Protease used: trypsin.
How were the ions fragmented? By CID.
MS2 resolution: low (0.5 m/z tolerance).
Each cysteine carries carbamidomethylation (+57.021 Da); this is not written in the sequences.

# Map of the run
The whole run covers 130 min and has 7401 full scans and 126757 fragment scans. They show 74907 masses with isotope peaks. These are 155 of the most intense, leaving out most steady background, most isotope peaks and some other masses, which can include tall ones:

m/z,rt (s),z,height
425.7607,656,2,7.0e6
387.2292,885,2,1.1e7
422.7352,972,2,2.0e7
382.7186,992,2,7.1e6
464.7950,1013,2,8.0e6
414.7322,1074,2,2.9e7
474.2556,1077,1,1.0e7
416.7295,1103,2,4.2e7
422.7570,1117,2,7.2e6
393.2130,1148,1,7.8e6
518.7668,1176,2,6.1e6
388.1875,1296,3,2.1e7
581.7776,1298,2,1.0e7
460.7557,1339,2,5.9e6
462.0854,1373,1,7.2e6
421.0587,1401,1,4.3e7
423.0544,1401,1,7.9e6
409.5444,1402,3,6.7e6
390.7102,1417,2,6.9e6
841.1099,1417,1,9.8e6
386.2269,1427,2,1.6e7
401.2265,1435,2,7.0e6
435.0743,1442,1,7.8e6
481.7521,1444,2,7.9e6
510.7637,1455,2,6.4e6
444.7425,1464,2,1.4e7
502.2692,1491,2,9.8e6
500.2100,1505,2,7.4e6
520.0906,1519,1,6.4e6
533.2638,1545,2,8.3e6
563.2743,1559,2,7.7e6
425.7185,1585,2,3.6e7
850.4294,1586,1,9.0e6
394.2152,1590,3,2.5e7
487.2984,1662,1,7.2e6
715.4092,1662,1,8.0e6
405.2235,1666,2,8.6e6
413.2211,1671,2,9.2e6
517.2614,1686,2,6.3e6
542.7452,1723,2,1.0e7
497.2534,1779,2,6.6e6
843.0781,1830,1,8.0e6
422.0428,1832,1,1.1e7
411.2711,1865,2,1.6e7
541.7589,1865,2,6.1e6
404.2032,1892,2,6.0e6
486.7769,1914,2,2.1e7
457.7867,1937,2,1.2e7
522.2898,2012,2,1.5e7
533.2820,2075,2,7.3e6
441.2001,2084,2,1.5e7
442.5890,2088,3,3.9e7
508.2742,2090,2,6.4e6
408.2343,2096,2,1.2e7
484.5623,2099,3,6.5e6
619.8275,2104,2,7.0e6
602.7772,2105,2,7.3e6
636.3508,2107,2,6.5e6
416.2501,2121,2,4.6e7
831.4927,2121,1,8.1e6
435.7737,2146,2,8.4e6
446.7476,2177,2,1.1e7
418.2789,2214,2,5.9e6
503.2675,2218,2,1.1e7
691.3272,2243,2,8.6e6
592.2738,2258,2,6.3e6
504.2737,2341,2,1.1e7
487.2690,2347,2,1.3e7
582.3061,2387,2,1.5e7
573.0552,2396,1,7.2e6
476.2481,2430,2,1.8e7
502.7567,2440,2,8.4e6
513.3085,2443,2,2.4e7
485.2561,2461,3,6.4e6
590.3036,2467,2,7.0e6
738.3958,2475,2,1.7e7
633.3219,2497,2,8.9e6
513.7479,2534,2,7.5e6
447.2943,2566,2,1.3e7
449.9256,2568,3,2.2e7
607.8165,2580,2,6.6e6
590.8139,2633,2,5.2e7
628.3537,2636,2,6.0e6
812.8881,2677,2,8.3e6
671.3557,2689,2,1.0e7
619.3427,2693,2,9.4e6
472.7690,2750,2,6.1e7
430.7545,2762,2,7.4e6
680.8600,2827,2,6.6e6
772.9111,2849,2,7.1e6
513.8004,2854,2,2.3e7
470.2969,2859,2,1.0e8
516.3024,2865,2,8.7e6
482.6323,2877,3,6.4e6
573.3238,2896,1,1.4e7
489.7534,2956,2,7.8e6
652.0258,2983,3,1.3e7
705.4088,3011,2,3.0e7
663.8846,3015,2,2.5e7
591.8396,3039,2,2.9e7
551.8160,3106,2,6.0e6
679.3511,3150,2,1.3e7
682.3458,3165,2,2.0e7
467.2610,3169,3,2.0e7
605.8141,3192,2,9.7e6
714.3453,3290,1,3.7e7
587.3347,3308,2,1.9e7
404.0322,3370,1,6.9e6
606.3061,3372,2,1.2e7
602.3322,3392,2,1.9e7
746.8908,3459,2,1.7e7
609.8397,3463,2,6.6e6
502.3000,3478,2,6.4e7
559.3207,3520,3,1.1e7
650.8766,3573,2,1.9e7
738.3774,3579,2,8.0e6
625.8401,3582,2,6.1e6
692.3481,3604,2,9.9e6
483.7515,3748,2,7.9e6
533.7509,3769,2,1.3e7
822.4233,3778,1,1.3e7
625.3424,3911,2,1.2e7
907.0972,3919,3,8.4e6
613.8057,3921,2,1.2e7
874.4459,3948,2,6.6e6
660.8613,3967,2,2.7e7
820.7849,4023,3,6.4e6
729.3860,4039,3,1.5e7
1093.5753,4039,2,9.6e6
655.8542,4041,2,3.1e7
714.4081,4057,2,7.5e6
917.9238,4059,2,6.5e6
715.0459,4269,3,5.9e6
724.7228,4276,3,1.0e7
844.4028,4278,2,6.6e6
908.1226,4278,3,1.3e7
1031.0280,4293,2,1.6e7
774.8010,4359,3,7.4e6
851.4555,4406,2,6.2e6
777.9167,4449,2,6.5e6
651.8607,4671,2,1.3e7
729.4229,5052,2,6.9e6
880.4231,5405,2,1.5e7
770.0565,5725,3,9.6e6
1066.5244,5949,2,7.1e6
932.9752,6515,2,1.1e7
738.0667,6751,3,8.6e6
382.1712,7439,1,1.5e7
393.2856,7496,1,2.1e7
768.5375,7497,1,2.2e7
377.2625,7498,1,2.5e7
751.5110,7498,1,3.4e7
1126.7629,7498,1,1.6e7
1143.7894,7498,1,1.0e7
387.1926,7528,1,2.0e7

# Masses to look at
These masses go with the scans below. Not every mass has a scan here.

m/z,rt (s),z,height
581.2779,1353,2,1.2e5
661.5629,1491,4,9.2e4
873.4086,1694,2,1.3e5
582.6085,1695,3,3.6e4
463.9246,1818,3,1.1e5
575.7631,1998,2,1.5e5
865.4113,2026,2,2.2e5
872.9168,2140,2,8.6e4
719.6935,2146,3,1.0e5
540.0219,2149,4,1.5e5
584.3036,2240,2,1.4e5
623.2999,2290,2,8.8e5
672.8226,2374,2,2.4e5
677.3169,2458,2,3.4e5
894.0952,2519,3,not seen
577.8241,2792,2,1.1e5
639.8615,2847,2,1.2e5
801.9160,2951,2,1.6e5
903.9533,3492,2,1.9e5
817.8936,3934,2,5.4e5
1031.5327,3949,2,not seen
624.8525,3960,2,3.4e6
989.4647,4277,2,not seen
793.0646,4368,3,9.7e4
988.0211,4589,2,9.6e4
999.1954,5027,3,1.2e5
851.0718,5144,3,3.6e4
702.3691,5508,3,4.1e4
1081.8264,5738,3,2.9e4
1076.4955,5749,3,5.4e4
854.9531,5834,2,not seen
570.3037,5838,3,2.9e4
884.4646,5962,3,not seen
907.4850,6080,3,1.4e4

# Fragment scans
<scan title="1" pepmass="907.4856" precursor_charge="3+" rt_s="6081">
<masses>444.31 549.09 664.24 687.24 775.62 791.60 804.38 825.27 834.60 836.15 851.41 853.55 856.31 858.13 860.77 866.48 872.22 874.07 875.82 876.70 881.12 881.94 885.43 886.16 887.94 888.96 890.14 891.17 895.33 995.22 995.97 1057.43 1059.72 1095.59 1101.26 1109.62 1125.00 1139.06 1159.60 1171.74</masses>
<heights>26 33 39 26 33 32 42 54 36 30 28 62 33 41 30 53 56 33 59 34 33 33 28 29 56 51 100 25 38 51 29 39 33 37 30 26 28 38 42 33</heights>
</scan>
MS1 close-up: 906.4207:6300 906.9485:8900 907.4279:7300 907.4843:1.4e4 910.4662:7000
Likeliest peptide: ITGVGDGLVQGTEAFAQGLAFGVSGVLR via the M+1 peak - low
Peak identities: y4 (444.31); y7 (687.24); y8 (834.60); b18^2 (851.41); b24^2 (1139.06)

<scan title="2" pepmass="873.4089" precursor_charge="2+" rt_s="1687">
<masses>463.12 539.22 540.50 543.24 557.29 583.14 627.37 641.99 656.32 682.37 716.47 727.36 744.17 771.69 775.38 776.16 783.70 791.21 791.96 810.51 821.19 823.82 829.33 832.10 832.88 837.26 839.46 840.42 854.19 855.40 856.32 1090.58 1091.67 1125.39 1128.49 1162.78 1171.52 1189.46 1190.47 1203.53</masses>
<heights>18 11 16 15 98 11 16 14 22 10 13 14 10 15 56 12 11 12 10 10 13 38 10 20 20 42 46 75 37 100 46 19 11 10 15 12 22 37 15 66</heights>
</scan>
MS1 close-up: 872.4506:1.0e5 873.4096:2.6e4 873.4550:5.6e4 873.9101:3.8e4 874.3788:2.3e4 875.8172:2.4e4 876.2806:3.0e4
Likeliest peptide: VM(ox)GAAGDASDGAAVPANAGK - fairly high
Peak identities: y6-18 (539.22); y6 (557.29); y7 (656.32); y8 (727.36); y19^2 (823.82); y10 (855.40); y10 M+1 (856.32); y13 (1128.49); b14-18 (1171.52); b14 (1189.46); b14 M+1 (1190.47)

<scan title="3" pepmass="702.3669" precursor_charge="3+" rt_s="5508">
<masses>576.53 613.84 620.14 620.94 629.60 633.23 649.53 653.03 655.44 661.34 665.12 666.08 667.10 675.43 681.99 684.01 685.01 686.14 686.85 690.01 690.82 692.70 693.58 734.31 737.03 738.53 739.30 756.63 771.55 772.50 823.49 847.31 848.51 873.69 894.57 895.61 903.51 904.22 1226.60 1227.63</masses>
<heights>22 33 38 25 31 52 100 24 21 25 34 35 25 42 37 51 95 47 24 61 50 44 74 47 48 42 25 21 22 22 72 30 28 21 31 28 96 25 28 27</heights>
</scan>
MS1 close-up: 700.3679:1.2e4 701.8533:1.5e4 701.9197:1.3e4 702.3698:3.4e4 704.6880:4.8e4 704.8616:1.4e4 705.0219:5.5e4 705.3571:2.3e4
Likeliest peptide: TVVPGFDPLFNAITGLN(deam)GSGK - fairly high
Peak identities: b12^2 (629.60); y7 (633.23); y8 (734.31); b14^2 (737.03); y9 (847.31); y18^2 (903.51)

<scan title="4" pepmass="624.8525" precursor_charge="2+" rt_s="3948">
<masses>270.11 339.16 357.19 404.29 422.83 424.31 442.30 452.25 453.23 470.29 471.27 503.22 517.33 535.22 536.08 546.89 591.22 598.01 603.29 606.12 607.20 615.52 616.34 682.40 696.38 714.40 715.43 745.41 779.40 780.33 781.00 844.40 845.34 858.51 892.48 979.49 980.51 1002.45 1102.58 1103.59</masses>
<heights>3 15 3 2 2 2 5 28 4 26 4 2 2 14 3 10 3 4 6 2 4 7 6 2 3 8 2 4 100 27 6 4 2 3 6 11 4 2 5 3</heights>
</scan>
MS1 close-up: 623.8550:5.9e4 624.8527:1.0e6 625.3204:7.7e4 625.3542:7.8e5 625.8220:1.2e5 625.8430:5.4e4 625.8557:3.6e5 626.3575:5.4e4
Likeliest peptide: GVLSLPFPYQK - high
Peak identities: b3 (270.11); b4-18 (339.16); b4 (357.19); a5 (442.30); b5-18 (452.25); b5-18 M+1 (453.23); b5 (470.29); b5 M+1 (471.27); y4-18 (517.33); y4 (535.22); y4 M+1 (536.08); y9^2 (546.89); y5 (682.40); b7-18 (696.38); b7 (714.40); b7 M+1 (715.43); y6 (779.40); y6 M+1 (780.33); y7 (892.48); y8 (979.49); y8 M+1 (980.51); b10 (1102.58); b10 M+1 (1103.59)

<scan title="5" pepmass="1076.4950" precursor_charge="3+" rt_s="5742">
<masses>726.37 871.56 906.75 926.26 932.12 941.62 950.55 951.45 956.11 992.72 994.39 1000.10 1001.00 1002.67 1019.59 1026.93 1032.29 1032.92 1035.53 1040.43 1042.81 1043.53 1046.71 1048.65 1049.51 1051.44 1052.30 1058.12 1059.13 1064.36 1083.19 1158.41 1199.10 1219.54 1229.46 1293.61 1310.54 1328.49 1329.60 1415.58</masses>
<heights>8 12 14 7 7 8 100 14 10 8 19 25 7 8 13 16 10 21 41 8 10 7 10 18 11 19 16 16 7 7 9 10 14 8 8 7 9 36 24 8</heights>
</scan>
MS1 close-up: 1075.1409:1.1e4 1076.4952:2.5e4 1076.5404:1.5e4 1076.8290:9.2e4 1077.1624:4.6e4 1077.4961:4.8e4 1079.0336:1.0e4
Likeliest peptide: EVEDSELADVAAVSAGNNYEIGNMIAEAMSK - fairly high
Peak identities: y16^2 (871.56); y17^2 (906.75); y18^2 (950.55); y9 (994.39); y19^2 (1000.10); b20^2 (1032.92); y20^2 (1035.53); y10 (1051.44); b11 (1158.41); b12 (1229.46); y12 (1293.61); b13-18 (1310.54); b13 (1328.49); b13 M+1 (1329.60); b14 (1415.58)

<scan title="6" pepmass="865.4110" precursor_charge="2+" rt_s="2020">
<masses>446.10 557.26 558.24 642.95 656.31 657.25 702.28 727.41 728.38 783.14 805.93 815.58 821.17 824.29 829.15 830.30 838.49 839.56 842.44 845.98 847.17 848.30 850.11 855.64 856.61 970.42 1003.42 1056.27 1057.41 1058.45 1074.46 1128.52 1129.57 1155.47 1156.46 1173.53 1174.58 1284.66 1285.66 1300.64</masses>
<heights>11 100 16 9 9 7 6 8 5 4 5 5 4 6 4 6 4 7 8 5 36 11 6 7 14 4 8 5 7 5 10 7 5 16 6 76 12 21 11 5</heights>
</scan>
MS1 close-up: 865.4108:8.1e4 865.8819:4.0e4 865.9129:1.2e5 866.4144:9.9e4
Compared with scan 2, the neutral mass is about 16.00 Da lighter. The peaks in common include that scan's y6, y7, y8 and y13. Moved by the same mass: scan 2's b14 to 1173.53.
Likeliest peptide: VMGAAGDASDGAAVPANAGK - fairly high
Peak identities: y6 (557.26); y6 M+1 (558.24); y7 (656.31); y8 (727.41); y10-17 (838.49); parent-18^2 (856.61); y11 (970.42); b12 (1003.42); b13 (1074.46); y13 (1128.52); y13 M+1 (1129.57); b14-18 (1155.47); b14-18 M+1 (1156.46); b14 (1173.53); b14 M+1 (1174.58); y15 (1300.64)

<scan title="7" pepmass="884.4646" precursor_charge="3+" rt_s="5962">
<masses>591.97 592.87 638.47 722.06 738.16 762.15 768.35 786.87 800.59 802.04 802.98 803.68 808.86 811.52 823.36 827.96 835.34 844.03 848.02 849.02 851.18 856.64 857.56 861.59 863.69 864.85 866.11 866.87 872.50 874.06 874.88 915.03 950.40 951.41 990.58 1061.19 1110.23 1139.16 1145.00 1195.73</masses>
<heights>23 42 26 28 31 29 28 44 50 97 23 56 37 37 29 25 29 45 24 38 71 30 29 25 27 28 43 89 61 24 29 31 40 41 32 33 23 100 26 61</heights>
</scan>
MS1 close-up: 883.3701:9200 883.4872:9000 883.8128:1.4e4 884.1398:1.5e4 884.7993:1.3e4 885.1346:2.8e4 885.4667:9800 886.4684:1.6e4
Likeliest peptide: IFGFSSLAGAPNLLALEQFDNALSR - low
Peak identities: b13^2 (638.47); b16^2 (786.87); b8 (823.36); y15^2 (851.18); y17^2 (915.03); y8 (950.40); b10 (951.41); b22^2 (1139.16); b23^2 (1195.73)

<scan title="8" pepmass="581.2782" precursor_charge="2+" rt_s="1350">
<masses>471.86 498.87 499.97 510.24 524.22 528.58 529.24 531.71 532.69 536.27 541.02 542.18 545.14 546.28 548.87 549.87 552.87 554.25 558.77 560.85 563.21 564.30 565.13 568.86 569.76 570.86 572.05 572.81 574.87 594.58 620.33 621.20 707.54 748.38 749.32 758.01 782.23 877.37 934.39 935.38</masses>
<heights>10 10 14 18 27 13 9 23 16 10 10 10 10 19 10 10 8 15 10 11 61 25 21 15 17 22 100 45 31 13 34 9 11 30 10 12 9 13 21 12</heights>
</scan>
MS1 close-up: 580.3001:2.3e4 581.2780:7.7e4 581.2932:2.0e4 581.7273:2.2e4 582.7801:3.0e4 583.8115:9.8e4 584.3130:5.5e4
Likeliest peptide: GGLGEQGDSVSR - high
Peak identities: b6-18 or y10^2 (524.22); b6 (542.18); y11^2 (552.87); y5 (563.21); y5 M+1 (564.30); parent-18^2 (572.05); y6 (620.33); y6 M+1 (621.20); y7 (748.38); y7 M+1 (749.32); y8 (877.37); y9 (934.39); y9 M+1 (935.38)

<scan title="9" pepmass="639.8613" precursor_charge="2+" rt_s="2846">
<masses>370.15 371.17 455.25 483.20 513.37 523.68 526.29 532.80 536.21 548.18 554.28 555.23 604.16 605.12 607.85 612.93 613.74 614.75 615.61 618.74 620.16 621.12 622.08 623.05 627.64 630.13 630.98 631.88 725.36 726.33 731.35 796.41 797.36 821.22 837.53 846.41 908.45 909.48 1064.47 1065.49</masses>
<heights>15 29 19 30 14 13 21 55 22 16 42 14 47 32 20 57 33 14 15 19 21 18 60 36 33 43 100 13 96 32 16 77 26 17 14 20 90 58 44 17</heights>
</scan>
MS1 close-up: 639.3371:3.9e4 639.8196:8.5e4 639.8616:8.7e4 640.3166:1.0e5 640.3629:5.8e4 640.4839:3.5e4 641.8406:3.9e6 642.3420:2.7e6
Likeliest peptide: AGLGAIAPDAPAVR - fairly high
Peak identities: b5 (370.15); a6 or y9^2 (455.25); b6 (483.20); y5 (513.37); a7 (526.29); b7-18 (536.21); b7 (554.28); b7 M+1 (555.23); parent-18^2 (630.98); y7 (725.36); y7 M+1 (726.33); y8 (796.41); y8 M+1 (797.36); b10 (837.53); y9 (909.48)

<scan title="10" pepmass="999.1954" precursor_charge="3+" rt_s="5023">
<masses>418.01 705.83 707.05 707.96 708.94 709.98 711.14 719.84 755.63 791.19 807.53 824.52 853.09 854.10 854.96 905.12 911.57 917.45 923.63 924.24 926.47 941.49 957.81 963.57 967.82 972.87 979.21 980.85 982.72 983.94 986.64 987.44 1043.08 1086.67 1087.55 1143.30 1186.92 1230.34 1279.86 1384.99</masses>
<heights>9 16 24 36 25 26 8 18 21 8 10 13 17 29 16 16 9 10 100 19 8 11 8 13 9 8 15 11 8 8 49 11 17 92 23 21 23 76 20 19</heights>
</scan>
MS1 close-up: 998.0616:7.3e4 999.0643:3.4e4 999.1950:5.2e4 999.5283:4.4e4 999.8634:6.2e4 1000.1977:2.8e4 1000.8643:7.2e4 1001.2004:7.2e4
Likeliest peptide: LNPLVSSLSLYDIAATPGVAADVSHIN(deam)TR - low
Peak identities: y14^2 (719.84); y15^2 (755.63); y16^2 (791.19); b8-17 (807.53); b8 (824.52); y18^2 (905.12); b9 (911.57); y27^3 (923.63); y19^2 (986.64); y20^2 (1043.08); y21^2 (1086.67); y22^2 (1143.30); y23^2 (1186.92); y24^2 (1230.34); y25^2 (1279.86); y27^2 (1384.99)

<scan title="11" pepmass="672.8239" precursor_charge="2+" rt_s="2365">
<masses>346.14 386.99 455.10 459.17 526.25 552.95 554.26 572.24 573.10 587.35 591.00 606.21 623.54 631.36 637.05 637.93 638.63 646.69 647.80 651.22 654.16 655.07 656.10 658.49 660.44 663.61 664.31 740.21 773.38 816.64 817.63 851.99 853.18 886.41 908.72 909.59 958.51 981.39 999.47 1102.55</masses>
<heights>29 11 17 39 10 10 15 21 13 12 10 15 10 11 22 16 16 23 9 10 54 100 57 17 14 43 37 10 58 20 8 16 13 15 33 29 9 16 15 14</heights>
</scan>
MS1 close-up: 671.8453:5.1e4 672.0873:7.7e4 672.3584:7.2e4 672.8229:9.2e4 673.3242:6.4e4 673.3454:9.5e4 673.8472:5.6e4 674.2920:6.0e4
Likeliest peptide: EIDDVDAQIGNR - high
Peak identities: y3 (346.14); b4-18 (455.10); y4 (459.17); b5-18 (554.26); b5 (572.24); y5 (587.35); y6 (658.49); parent-18^2 (663.61); y7 (773.38); b8 (886.41); b9-18 (981.39); b9 (999.47); y10 (1102.55)

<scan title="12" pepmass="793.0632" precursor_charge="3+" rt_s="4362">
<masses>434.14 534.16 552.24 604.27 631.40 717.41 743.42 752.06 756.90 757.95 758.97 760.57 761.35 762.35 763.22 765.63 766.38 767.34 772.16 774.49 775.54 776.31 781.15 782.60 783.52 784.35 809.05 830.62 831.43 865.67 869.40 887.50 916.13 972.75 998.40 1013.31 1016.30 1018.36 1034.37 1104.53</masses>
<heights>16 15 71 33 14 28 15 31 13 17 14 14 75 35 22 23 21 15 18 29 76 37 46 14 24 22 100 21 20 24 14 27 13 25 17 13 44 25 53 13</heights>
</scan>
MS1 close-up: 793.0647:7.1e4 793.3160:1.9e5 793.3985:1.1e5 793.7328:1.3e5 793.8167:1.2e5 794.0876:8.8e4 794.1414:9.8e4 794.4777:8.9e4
Likeliest peptide: SPNVSYIPSGNN(deam)GQMLLGLSTAR - medium; SPNVSYIPSGN(deam)NGQMLLGLSTAR - very low
Peak identities for the leading candidate: y4 (434.14); y6 (604.27); y12^2 (631.40); y7 (717.41); b7-18 (743.42); y15^2 (760.57); b7 (761.35); b7 M+1 (762.35); b15^2 (774.49); y16^2 (809.05); y8 (830.62); y17^2 (865.67); b17^2 (887.50); b18^2 (916.13); b19^2 (972.75); b20^2 (1016.30)

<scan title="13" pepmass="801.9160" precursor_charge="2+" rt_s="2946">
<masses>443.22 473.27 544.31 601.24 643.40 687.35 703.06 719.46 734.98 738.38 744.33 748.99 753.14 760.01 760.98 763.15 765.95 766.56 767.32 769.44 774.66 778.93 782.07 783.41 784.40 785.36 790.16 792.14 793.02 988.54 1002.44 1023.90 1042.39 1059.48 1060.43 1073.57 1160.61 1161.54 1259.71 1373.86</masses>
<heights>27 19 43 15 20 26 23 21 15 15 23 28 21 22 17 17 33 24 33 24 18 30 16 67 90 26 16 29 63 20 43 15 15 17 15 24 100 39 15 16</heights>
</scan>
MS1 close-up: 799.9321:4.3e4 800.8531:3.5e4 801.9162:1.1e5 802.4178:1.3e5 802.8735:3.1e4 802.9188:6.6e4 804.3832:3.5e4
Likeliest peptide: TQNVSACQAVANIVK - high
Peak identities: b4 (443.22); y4 (473.27); y5 (544.31); b6 (601.24); y6 (643.40); y13^2 (687.35); b7-17 (744.33); parent-18^2 (793.02); y9 (1002.44); b10-17 (1042.39); b10 (1059.48); y10 (1073.57); y11 (1160.61); y11 M+1 (1161.54); y12 (1259.71); y13 (1373.86)

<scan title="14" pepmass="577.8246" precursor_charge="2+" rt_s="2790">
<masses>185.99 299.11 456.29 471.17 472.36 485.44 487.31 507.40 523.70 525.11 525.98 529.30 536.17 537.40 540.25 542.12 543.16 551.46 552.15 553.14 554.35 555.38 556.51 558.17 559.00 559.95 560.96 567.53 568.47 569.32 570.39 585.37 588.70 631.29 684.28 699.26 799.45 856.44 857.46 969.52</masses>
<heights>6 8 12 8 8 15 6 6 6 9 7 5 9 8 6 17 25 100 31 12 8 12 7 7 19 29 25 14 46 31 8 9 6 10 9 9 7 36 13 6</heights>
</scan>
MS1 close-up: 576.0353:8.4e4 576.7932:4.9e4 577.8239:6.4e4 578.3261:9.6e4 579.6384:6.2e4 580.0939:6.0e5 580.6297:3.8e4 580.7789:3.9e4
Likeliest peptide: ANIGDVEPLVK - high
Peak identities: b2 (185.99); b3 (299.11); y4 (456.29); b5 (471.17); y9^2 (485.44); parent-18^2 (568.47); y5 (585.37); y6 (684.28); b7 (699.26); y7 (799.45); y8 (856.44); y8 M+1 (857.46); y9 (969.52)

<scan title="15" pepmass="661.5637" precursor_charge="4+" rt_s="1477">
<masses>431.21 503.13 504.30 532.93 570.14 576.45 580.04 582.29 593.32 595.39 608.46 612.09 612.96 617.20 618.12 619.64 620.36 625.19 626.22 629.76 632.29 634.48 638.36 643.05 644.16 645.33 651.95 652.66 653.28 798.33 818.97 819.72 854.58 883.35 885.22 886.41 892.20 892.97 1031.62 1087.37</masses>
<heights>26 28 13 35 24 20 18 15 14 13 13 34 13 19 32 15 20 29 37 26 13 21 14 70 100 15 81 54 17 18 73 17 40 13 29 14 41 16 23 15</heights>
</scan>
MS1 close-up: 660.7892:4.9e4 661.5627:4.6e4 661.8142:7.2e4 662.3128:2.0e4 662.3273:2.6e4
Likeliest peptide: KPSAVVPDAAAGSSGDKEDDKDAPCR - fairly high
Peak identities: y7^2 (431.21); y4 (503.13); b12^2 (532.93); y16^3 (570.14); b13^2 (576.45); b6 (582.29); y5 (618.12); y15^2 (818.97); y16^2 (854.58); b19^2 (892.20); y20^2 (1031.62); y9-18 (1087.37)

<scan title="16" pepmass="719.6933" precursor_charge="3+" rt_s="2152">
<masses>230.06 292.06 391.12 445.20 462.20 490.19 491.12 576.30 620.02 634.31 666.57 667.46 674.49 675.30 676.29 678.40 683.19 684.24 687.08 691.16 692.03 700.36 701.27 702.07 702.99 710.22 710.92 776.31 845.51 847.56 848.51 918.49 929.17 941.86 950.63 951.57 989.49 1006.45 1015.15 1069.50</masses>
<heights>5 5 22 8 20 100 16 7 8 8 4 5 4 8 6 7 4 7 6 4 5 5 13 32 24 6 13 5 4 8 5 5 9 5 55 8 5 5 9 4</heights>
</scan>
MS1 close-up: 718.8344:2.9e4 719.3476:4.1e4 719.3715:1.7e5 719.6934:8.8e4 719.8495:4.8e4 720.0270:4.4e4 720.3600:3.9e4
Likeliest peptide: KEPAEGQEAEVAAAATEEAKK - fairly high
Peak identities: a2 (230.06); y19^3 (634.31); y14-18^2 (700.36); y7 (776.31); y8 (847.56); y8 M+1 (848.51); y9 (918.49); y19^2 (950.63); y10 (989.49); y20^2 (1015.15); b10 (1069.50)

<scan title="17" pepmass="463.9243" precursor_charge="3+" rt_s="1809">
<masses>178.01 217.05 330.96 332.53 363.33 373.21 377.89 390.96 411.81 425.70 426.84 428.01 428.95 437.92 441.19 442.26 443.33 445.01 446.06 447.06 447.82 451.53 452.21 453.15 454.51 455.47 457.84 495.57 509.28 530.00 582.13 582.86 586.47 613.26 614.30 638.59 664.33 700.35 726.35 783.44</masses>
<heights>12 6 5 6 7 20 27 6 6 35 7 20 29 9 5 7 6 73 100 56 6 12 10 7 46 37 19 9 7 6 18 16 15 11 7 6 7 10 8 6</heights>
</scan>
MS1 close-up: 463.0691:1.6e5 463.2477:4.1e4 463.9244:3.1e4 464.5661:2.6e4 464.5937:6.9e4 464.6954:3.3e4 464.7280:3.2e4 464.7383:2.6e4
Likeliest peptide: DRDLIIGPHPTR - high
Peak identities: y3 (373.21); y11^3 (425.70); y8^2 (446.06); parent-18^3 (457.84); b9^2 (509.28); b5 (613.26); y6 (664.33); b6 (726.35); b7 (783.44)

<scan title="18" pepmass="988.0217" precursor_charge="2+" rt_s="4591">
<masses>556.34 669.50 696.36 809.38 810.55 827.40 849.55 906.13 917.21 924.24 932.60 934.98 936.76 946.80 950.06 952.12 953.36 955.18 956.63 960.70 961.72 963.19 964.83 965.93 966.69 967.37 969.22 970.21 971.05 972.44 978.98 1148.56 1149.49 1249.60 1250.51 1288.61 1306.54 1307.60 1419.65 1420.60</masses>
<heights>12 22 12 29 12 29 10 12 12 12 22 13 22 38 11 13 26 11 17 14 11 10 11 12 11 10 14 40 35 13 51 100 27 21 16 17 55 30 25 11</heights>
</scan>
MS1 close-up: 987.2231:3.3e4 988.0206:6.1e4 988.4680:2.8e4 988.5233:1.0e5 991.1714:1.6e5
Likeliest peptide: LITEVIGTPTDDDLGFIR - fairly high
Peak identities: b5 (556.34); b6 (669.50); b8-18 (809.38); b8-18 M+1 (810.55); b8 (827.40); parent-18^2 (978.98); y10 (1148.56); y10 M+1 (1149.49); y11 (1249.60); y11 M+1 (1250.51); y12-18 (1288.61); y12 (1306.54); y12 M+1 (1307.60); y13 (1419.65); y13 M+1 (1420.60)

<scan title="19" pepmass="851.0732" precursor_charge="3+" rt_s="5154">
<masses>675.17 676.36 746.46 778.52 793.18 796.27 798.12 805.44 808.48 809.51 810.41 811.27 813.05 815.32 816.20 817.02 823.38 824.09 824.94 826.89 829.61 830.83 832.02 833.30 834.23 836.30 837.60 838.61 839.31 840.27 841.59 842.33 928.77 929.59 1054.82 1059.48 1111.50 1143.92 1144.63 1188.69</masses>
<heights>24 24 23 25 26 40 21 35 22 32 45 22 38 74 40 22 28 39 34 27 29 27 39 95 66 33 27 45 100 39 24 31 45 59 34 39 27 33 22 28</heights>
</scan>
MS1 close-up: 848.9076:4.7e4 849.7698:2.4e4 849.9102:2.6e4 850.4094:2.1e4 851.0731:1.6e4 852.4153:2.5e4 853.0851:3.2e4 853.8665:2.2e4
Likeliest peptide: no reliable match

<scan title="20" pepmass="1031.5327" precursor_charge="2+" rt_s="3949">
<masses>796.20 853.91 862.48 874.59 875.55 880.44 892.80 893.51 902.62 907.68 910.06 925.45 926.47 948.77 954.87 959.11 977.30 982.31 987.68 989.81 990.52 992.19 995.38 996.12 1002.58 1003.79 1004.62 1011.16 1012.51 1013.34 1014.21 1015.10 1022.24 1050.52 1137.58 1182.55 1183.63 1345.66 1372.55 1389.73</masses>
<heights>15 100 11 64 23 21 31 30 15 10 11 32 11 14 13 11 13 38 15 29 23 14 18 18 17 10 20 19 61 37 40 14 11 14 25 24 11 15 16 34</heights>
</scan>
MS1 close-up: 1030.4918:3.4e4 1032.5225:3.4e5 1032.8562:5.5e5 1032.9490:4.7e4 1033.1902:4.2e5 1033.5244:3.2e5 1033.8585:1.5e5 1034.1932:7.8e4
Likeliest peptide: TQVAGFLYGLSPQDNPQVK - low
Peak identities: b8-18 (862.48); b8 (880.44); y8 (925.45); y8 M+1 (926.47); y9 (1012.51); y9 M+1 (1013.34); b10 (1050.52); b11 (1137.58); y11 (1182.55); y11 M+1 (1183.63); y12 (1345.66)

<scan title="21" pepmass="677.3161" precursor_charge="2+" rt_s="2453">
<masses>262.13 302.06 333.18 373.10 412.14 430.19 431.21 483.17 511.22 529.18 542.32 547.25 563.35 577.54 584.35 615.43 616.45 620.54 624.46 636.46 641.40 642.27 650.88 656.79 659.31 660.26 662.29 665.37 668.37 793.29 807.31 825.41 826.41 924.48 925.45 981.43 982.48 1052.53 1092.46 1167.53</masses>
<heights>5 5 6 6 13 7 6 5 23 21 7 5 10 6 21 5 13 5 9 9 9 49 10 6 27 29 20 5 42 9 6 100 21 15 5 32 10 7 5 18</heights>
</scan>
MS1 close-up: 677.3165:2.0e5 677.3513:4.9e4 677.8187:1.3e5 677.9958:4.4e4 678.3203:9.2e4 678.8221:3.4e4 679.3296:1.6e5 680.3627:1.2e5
Likeliest peptide: SVDAGVYDDVASR - high
Peak identities: y2 (262.13); b3 (302.06); y3 (333.18); b4 (373.10); b5-18 (412.14); b5 (430.19); b6-18 (511.22); b6 (529.18); y5 (547.25); y11^2 (584.35); y6 (662.29); parent-18^2 (668.37); b8 (807.31); y7 (825.41); y7 M+1 (826.41); y8 (924.48); y8 M+1 (925.45); y9 (981.43); y9 M+1 (982.48); y10 (1052.53); b11 (1092.46); y11 (1167.53)

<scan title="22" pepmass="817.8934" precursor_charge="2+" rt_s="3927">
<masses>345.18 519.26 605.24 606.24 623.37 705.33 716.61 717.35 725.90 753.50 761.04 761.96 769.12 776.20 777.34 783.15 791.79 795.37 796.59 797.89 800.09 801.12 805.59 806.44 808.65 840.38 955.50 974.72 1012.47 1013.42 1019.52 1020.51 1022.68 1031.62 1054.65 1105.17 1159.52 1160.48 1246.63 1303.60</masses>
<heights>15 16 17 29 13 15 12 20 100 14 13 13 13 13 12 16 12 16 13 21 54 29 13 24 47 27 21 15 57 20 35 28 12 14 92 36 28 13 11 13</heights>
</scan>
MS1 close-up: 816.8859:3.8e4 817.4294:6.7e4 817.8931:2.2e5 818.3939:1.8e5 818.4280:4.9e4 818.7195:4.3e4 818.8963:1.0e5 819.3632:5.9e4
Likeliest peptide: LAFGSFGDSFSGTSVR - high
Peak identities: y5 (519.26); b6-18 (605.24); y6 (606.24); b6 (623.37); y14^2 (725.90); y7 (753.50); b8 (795.37); parent-18^2 (808.65); y8 (840.38); y9 (955.50); y10 (1012.47); y10 M+1 (1013.42); y11 (1159.52); y11 M+1 (1160.48); y12 (1246.63); y13 (1303.60)

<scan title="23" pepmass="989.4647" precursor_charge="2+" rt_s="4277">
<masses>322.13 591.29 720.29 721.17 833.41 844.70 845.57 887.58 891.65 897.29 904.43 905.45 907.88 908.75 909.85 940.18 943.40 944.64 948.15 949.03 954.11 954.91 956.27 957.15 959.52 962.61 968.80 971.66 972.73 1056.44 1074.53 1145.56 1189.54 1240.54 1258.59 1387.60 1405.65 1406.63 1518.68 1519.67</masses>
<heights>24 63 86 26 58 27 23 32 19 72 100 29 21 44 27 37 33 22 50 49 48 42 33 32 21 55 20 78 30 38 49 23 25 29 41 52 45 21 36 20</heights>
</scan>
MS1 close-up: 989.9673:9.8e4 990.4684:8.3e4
Likeliest peptide: ECGILTDDGIAIEGPDFR - high
Peak identities: y2 (322.13); y5 (591.29); y6 (720.29); y6 M+1 (721.17); y7 (833.41); y8 (904.43); y8 M+1 (905.45); b9-18 (943.40); b10-18 (1056.44); y10 (1074.53); b11 (1145.56); y11 (1189.54); b12-18 (1240.54); b12 (1258.59); b13 (1387.60); y13 (1405.65); y13 M+1 (1406.63); y14 (1518.68); y14 M+1 (1519.67)

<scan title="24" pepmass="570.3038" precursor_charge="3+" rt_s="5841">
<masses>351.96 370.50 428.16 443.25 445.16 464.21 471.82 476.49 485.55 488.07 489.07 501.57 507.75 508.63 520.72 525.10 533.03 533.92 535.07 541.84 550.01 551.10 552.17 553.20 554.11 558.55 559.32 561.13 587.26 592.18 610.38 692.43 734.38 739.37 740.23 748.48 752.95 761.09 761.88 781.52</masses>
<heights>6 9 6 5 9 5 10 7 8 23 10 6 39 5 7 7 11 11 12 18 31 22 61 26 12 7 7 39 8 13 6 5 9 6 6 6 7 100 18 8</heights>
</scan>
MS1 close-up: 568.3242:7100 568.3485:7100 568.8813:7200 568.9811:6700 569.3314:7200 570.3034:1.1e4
Likeliest peptide: GMPLEVITEFFAVGAK - fairly high
Peak identities: y5 (445.16); y10-18^2 (533.03); y10^2 (541.84); b10^2 (559.32); y6 (592.18); y7 (739.37); y14^2 (761.09)

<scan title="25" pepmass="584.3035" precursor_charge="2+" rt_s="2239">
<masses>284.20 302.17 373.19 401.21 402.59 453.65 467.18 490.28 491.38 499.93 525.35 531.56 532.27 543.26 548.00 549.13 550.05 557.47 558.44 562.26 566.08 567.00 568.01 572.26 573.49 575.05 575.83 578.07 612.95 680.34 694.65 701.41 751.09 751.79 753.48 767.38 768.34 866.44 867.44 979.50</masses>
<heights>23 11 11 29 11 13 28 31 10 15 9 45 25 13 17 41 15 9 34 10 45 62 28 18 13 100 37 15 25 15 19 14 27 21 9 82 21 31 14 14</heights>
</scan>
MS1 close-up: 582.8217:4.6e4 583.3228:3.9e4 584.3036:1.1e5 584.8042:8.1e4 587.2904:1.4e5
Likeliest peptide: STLVSNVYER - high
Peak identities: b3-18 (284.20); b3 (302.17); a4 (373.19); b4 (401.21); y3 (467.18); y8^2 (490.28); parent-18^2 (575.05); y5 (680.34); b7 (701.41); y6 (767.38); y6 M+1 (768.34); y7 (866.44); y7 M+1 (867.44); y8 (979.50)

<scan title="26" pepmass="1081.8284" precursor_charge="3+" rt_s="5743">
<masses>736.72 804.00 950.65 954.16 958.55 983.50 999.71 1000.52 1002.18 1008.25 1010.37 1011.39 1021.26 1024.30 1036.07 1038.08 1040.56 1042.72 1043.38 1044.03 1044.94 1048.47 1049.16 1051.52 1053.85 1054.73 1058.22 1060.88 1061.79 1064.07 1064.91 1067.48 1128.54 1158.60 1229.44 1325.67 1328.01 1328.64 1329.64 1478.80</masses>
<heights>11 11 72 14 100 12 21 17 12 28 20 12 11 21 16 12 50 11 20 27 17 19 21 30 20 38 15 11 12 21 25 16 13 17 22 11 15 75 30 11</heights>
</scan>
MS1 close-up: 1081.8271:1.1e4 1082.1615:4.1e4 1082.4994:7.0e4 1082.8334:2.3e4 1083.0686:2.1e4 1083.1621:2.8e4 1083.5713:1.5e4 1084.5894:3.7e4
Likeliest peptide: EVEDSELADVAAVSAGNNYEIGNM(ox)IAEAMSK - very low; EVEDSELADVAAVSAGNNYEIGNMIAEAM(ox)SK - very low
Peak identities for the leading candidate: y18^2 (958.55); y19^2 (1008.25); y9 (1010.37); y9 M+1 (1011.39); y20^2 (1043.38); y10 (1067.48); y22^2 (1128.54); b11 (1158.60); b12 (1229.44); b13 (1328.64); b13 M+1 (1329.64)

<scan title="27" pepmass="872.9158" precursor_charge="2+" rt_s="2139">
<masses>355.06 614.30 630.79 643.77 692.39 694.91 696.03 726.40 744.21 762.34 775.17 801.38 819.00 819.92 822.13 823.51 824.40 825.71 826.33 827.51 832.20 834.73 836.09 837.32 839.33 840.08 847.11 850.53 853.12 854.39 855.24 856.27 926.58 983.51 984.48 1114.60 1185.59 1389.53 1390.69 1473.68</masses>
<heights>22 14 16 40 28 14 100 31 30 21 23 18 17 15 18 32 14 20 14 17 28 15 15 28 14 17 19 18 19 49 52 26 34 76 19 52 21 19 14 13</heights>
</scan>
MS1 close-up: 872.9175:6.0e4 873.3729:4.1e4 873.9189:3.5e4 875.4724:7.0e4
Likeliest peptide: GSGTEQAMGPNTTLQPR - fairly high
Peak identities: b7-17 or y5 (614.30); b8 (762.34); b9-18 (801.38); y8 (926.58); y9 (983.51); y9 M+1 (984.48); y10 (1114.60); y11 (1185.59); b15 (1473.68)

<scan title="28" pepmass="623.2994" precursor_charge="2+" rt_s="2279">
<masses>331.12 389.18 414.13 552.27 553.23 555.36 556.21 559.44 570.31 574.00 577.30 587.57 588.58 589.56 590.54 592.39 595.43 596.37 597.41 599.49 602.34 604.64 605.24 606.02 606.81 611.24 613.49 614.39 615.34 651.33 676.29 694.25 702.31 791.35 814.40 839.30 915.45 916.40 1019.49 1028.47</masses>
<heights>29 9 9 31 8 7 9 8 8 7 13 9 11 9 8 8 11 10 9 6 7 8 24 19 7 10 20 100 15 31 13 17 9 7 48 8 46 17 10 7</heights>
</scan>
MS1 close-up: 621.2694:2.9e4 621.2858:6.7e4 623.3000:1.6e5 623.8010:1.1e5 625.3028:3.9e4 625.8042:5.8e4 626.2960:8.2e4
Likeliest peptide: CGLTYVYNQK - high
Peak identities: b3 (331.12); y3 (389.18); b4-18 (414.13); y4 (552.27); y4 M+1 (553.23); b5-18 (577.30); parent-18^2 (614.39); y5 (651.33); b6-18 (676.29); b6 (694.25); y6 (814.40); b7-18 (839.30); y7 (915.45); y7 M+1 (916.40); y8 (1028.47)

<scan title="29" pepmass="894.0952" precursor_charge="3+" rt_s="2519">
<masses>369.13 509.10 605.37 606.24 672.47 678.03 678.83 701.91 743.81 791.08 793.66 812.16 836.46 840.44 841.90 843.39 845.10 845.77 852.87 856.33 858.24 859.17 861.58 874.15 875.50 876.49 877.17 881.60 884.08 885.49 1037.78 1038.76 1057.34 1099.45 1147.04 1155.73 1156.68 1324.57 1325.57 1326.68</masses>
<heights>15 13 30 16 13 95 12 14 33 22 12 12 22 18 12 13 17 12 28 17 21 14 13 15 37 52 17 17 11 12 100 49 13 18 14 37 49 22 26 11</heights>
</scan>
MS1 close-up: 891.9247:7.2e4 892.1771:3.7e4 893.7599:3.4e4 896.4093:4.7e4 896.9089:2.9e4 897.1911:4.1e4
Likeliest peptide: RFDSVPPPSDPEPPATAASSSSEPPR via the M+2 peak - medium
Peak identities: y3 (369.13); b5 (605.37); y6 (672.47); y14^2 (678.03); y16^2 (791.08); b16^2 (845.77); b17^2 (881.60); y21^2 (1037.78); b23^2 (1155.73); b12 (1324.57)

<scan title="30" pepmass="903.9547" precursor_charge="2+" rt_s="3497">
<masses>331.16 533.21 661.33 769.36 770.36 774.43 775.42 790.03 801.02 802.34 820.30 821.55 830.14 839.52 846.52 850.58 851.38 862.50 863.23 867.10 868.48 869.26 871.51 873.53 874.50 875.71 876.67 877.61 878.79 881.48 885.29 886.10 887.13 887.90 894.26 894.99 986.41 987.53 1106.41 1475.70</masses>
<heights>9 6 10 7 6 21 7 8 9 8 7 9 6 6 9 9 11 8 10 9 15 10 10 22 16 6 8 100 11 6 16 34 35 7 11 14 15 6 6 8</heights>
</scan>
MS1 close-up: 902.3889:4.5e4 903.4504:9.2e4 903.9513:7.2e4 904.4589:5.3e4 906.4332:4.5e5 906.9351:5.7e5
Likeliest peptide: FYSGDSYIVLQTTSPK via the M+1 peak - fairly high
Peak identities: y3 (331.16); y5 (533.21); y6 (661.33); y7 (774.43); y7 M+1 (775.42); b7-18 (802.34); b7 (820.30); y15^2 (830.14); y8 (873.53); y8 M+1 (874.50); parent-18^2 (894.26); b13 (1475.70)

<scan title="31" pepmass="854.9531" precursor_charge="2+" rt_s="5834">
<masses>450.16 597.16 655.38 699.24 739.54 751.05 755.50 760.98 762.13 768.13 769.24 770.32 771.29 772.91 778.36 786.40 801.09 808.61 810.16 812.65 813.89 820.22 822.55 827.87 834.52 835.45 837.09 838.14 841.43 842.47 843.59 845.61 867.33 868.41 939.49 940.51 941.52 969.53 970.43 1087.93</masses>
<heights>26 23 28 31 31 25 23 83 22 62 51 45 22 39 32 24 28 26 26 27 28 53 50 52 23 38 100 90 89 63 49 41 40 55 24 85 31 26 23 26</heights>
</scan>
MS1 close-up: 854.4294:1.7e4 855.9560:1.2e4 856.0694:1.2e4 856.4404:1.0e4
Likeliest peptide: GMPLEVITEFFAVGAK - fairly high
Peak identities: y7 (739.54); y14^2 (760.98); b8 (841.43); parent-18^2 (845.61); y8 (868.41); y9 (969.53)

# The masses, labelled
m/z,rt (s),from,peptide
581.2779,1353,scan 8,GGLGEQGDSVSR
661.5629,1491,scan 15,KPSAVVPDAAAGSSGDKEDDKDAPCR
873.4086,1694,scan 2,VM(ox)GAAGDASDGAAVPANAGK
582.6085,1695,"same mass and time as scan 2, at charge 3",VM(ox)GAAGDASDGAAVPANAGK
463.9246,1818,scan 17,DRDLIIGPHPTR
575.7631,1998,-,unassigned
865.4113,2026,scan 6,VMGAAGDASDGAAVPANAGK
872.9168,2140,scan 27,GSGTEQAMGPNTTLQPR
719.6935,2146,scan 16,KEPAEGQEAEVAAAATEEAKK
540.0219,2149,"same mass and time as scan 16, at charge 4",KEPAEGQEAEVAAAATEEAKK
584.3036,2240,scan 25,STLVSNVYER
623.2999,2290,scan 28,CGLTYVYNQK
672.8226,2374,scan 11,EIDDVDAQIGNR
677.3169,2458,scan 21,SVDAGVYDDVASR
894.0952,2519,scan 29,RFDSVPPPSDPEPPATAASSSSEPPR via the M+2 peak (uncertain)
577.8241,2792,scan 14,ANIGDVEPLVK
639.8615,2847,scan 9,AGLGAIAPDAPAVR
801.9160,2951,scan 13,TQNVSACQAVANIVK
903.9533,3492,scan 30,FYSGDSYIVLQTTSPK via the M+1 peak
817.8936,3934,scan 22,LAFGSFGDSFSGTSVR
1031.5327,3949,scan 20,TQVAGFLYGLSPQDNPQVK (uncertain)
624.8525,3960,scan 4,GVLSLPFPYQK
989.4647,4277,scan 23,ECGILTDDGIAIEGPDFR
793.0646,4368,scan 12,SPNVSYIPSGNN(deam)GQMLLGLSTAR (site uncertain)
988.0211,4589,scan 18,LITEVIGTPTDDDLGFIR
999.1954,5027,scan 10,LNPLVSSLSLYDIAATPGVAADVSHIN(deam)TR (only a guess)
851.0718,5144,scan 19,unassigned
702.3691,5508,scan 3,TVVPGFDPLFNAITGLN(deam)GSGK
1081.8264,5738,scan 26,EVEDSELADVAAVSAGNNYEIGNM(ox)IAEAMSK (only a guess)
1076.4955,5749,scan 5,EVEDSELADVAAVSAGNNYEIGNMIAEAMSK
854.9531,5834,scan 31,GMPLEVITEFFAVGAK
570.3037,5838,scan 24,GMPLEVITEFFAVGAK
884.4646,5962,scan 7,IFGFSSLAGAPNLLALEQFDNALSR (uncertain)
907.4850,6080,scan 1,ITGVGDGLVQGTEAFAQGLAFGVSGVLR via the M+1 peak (only a guess)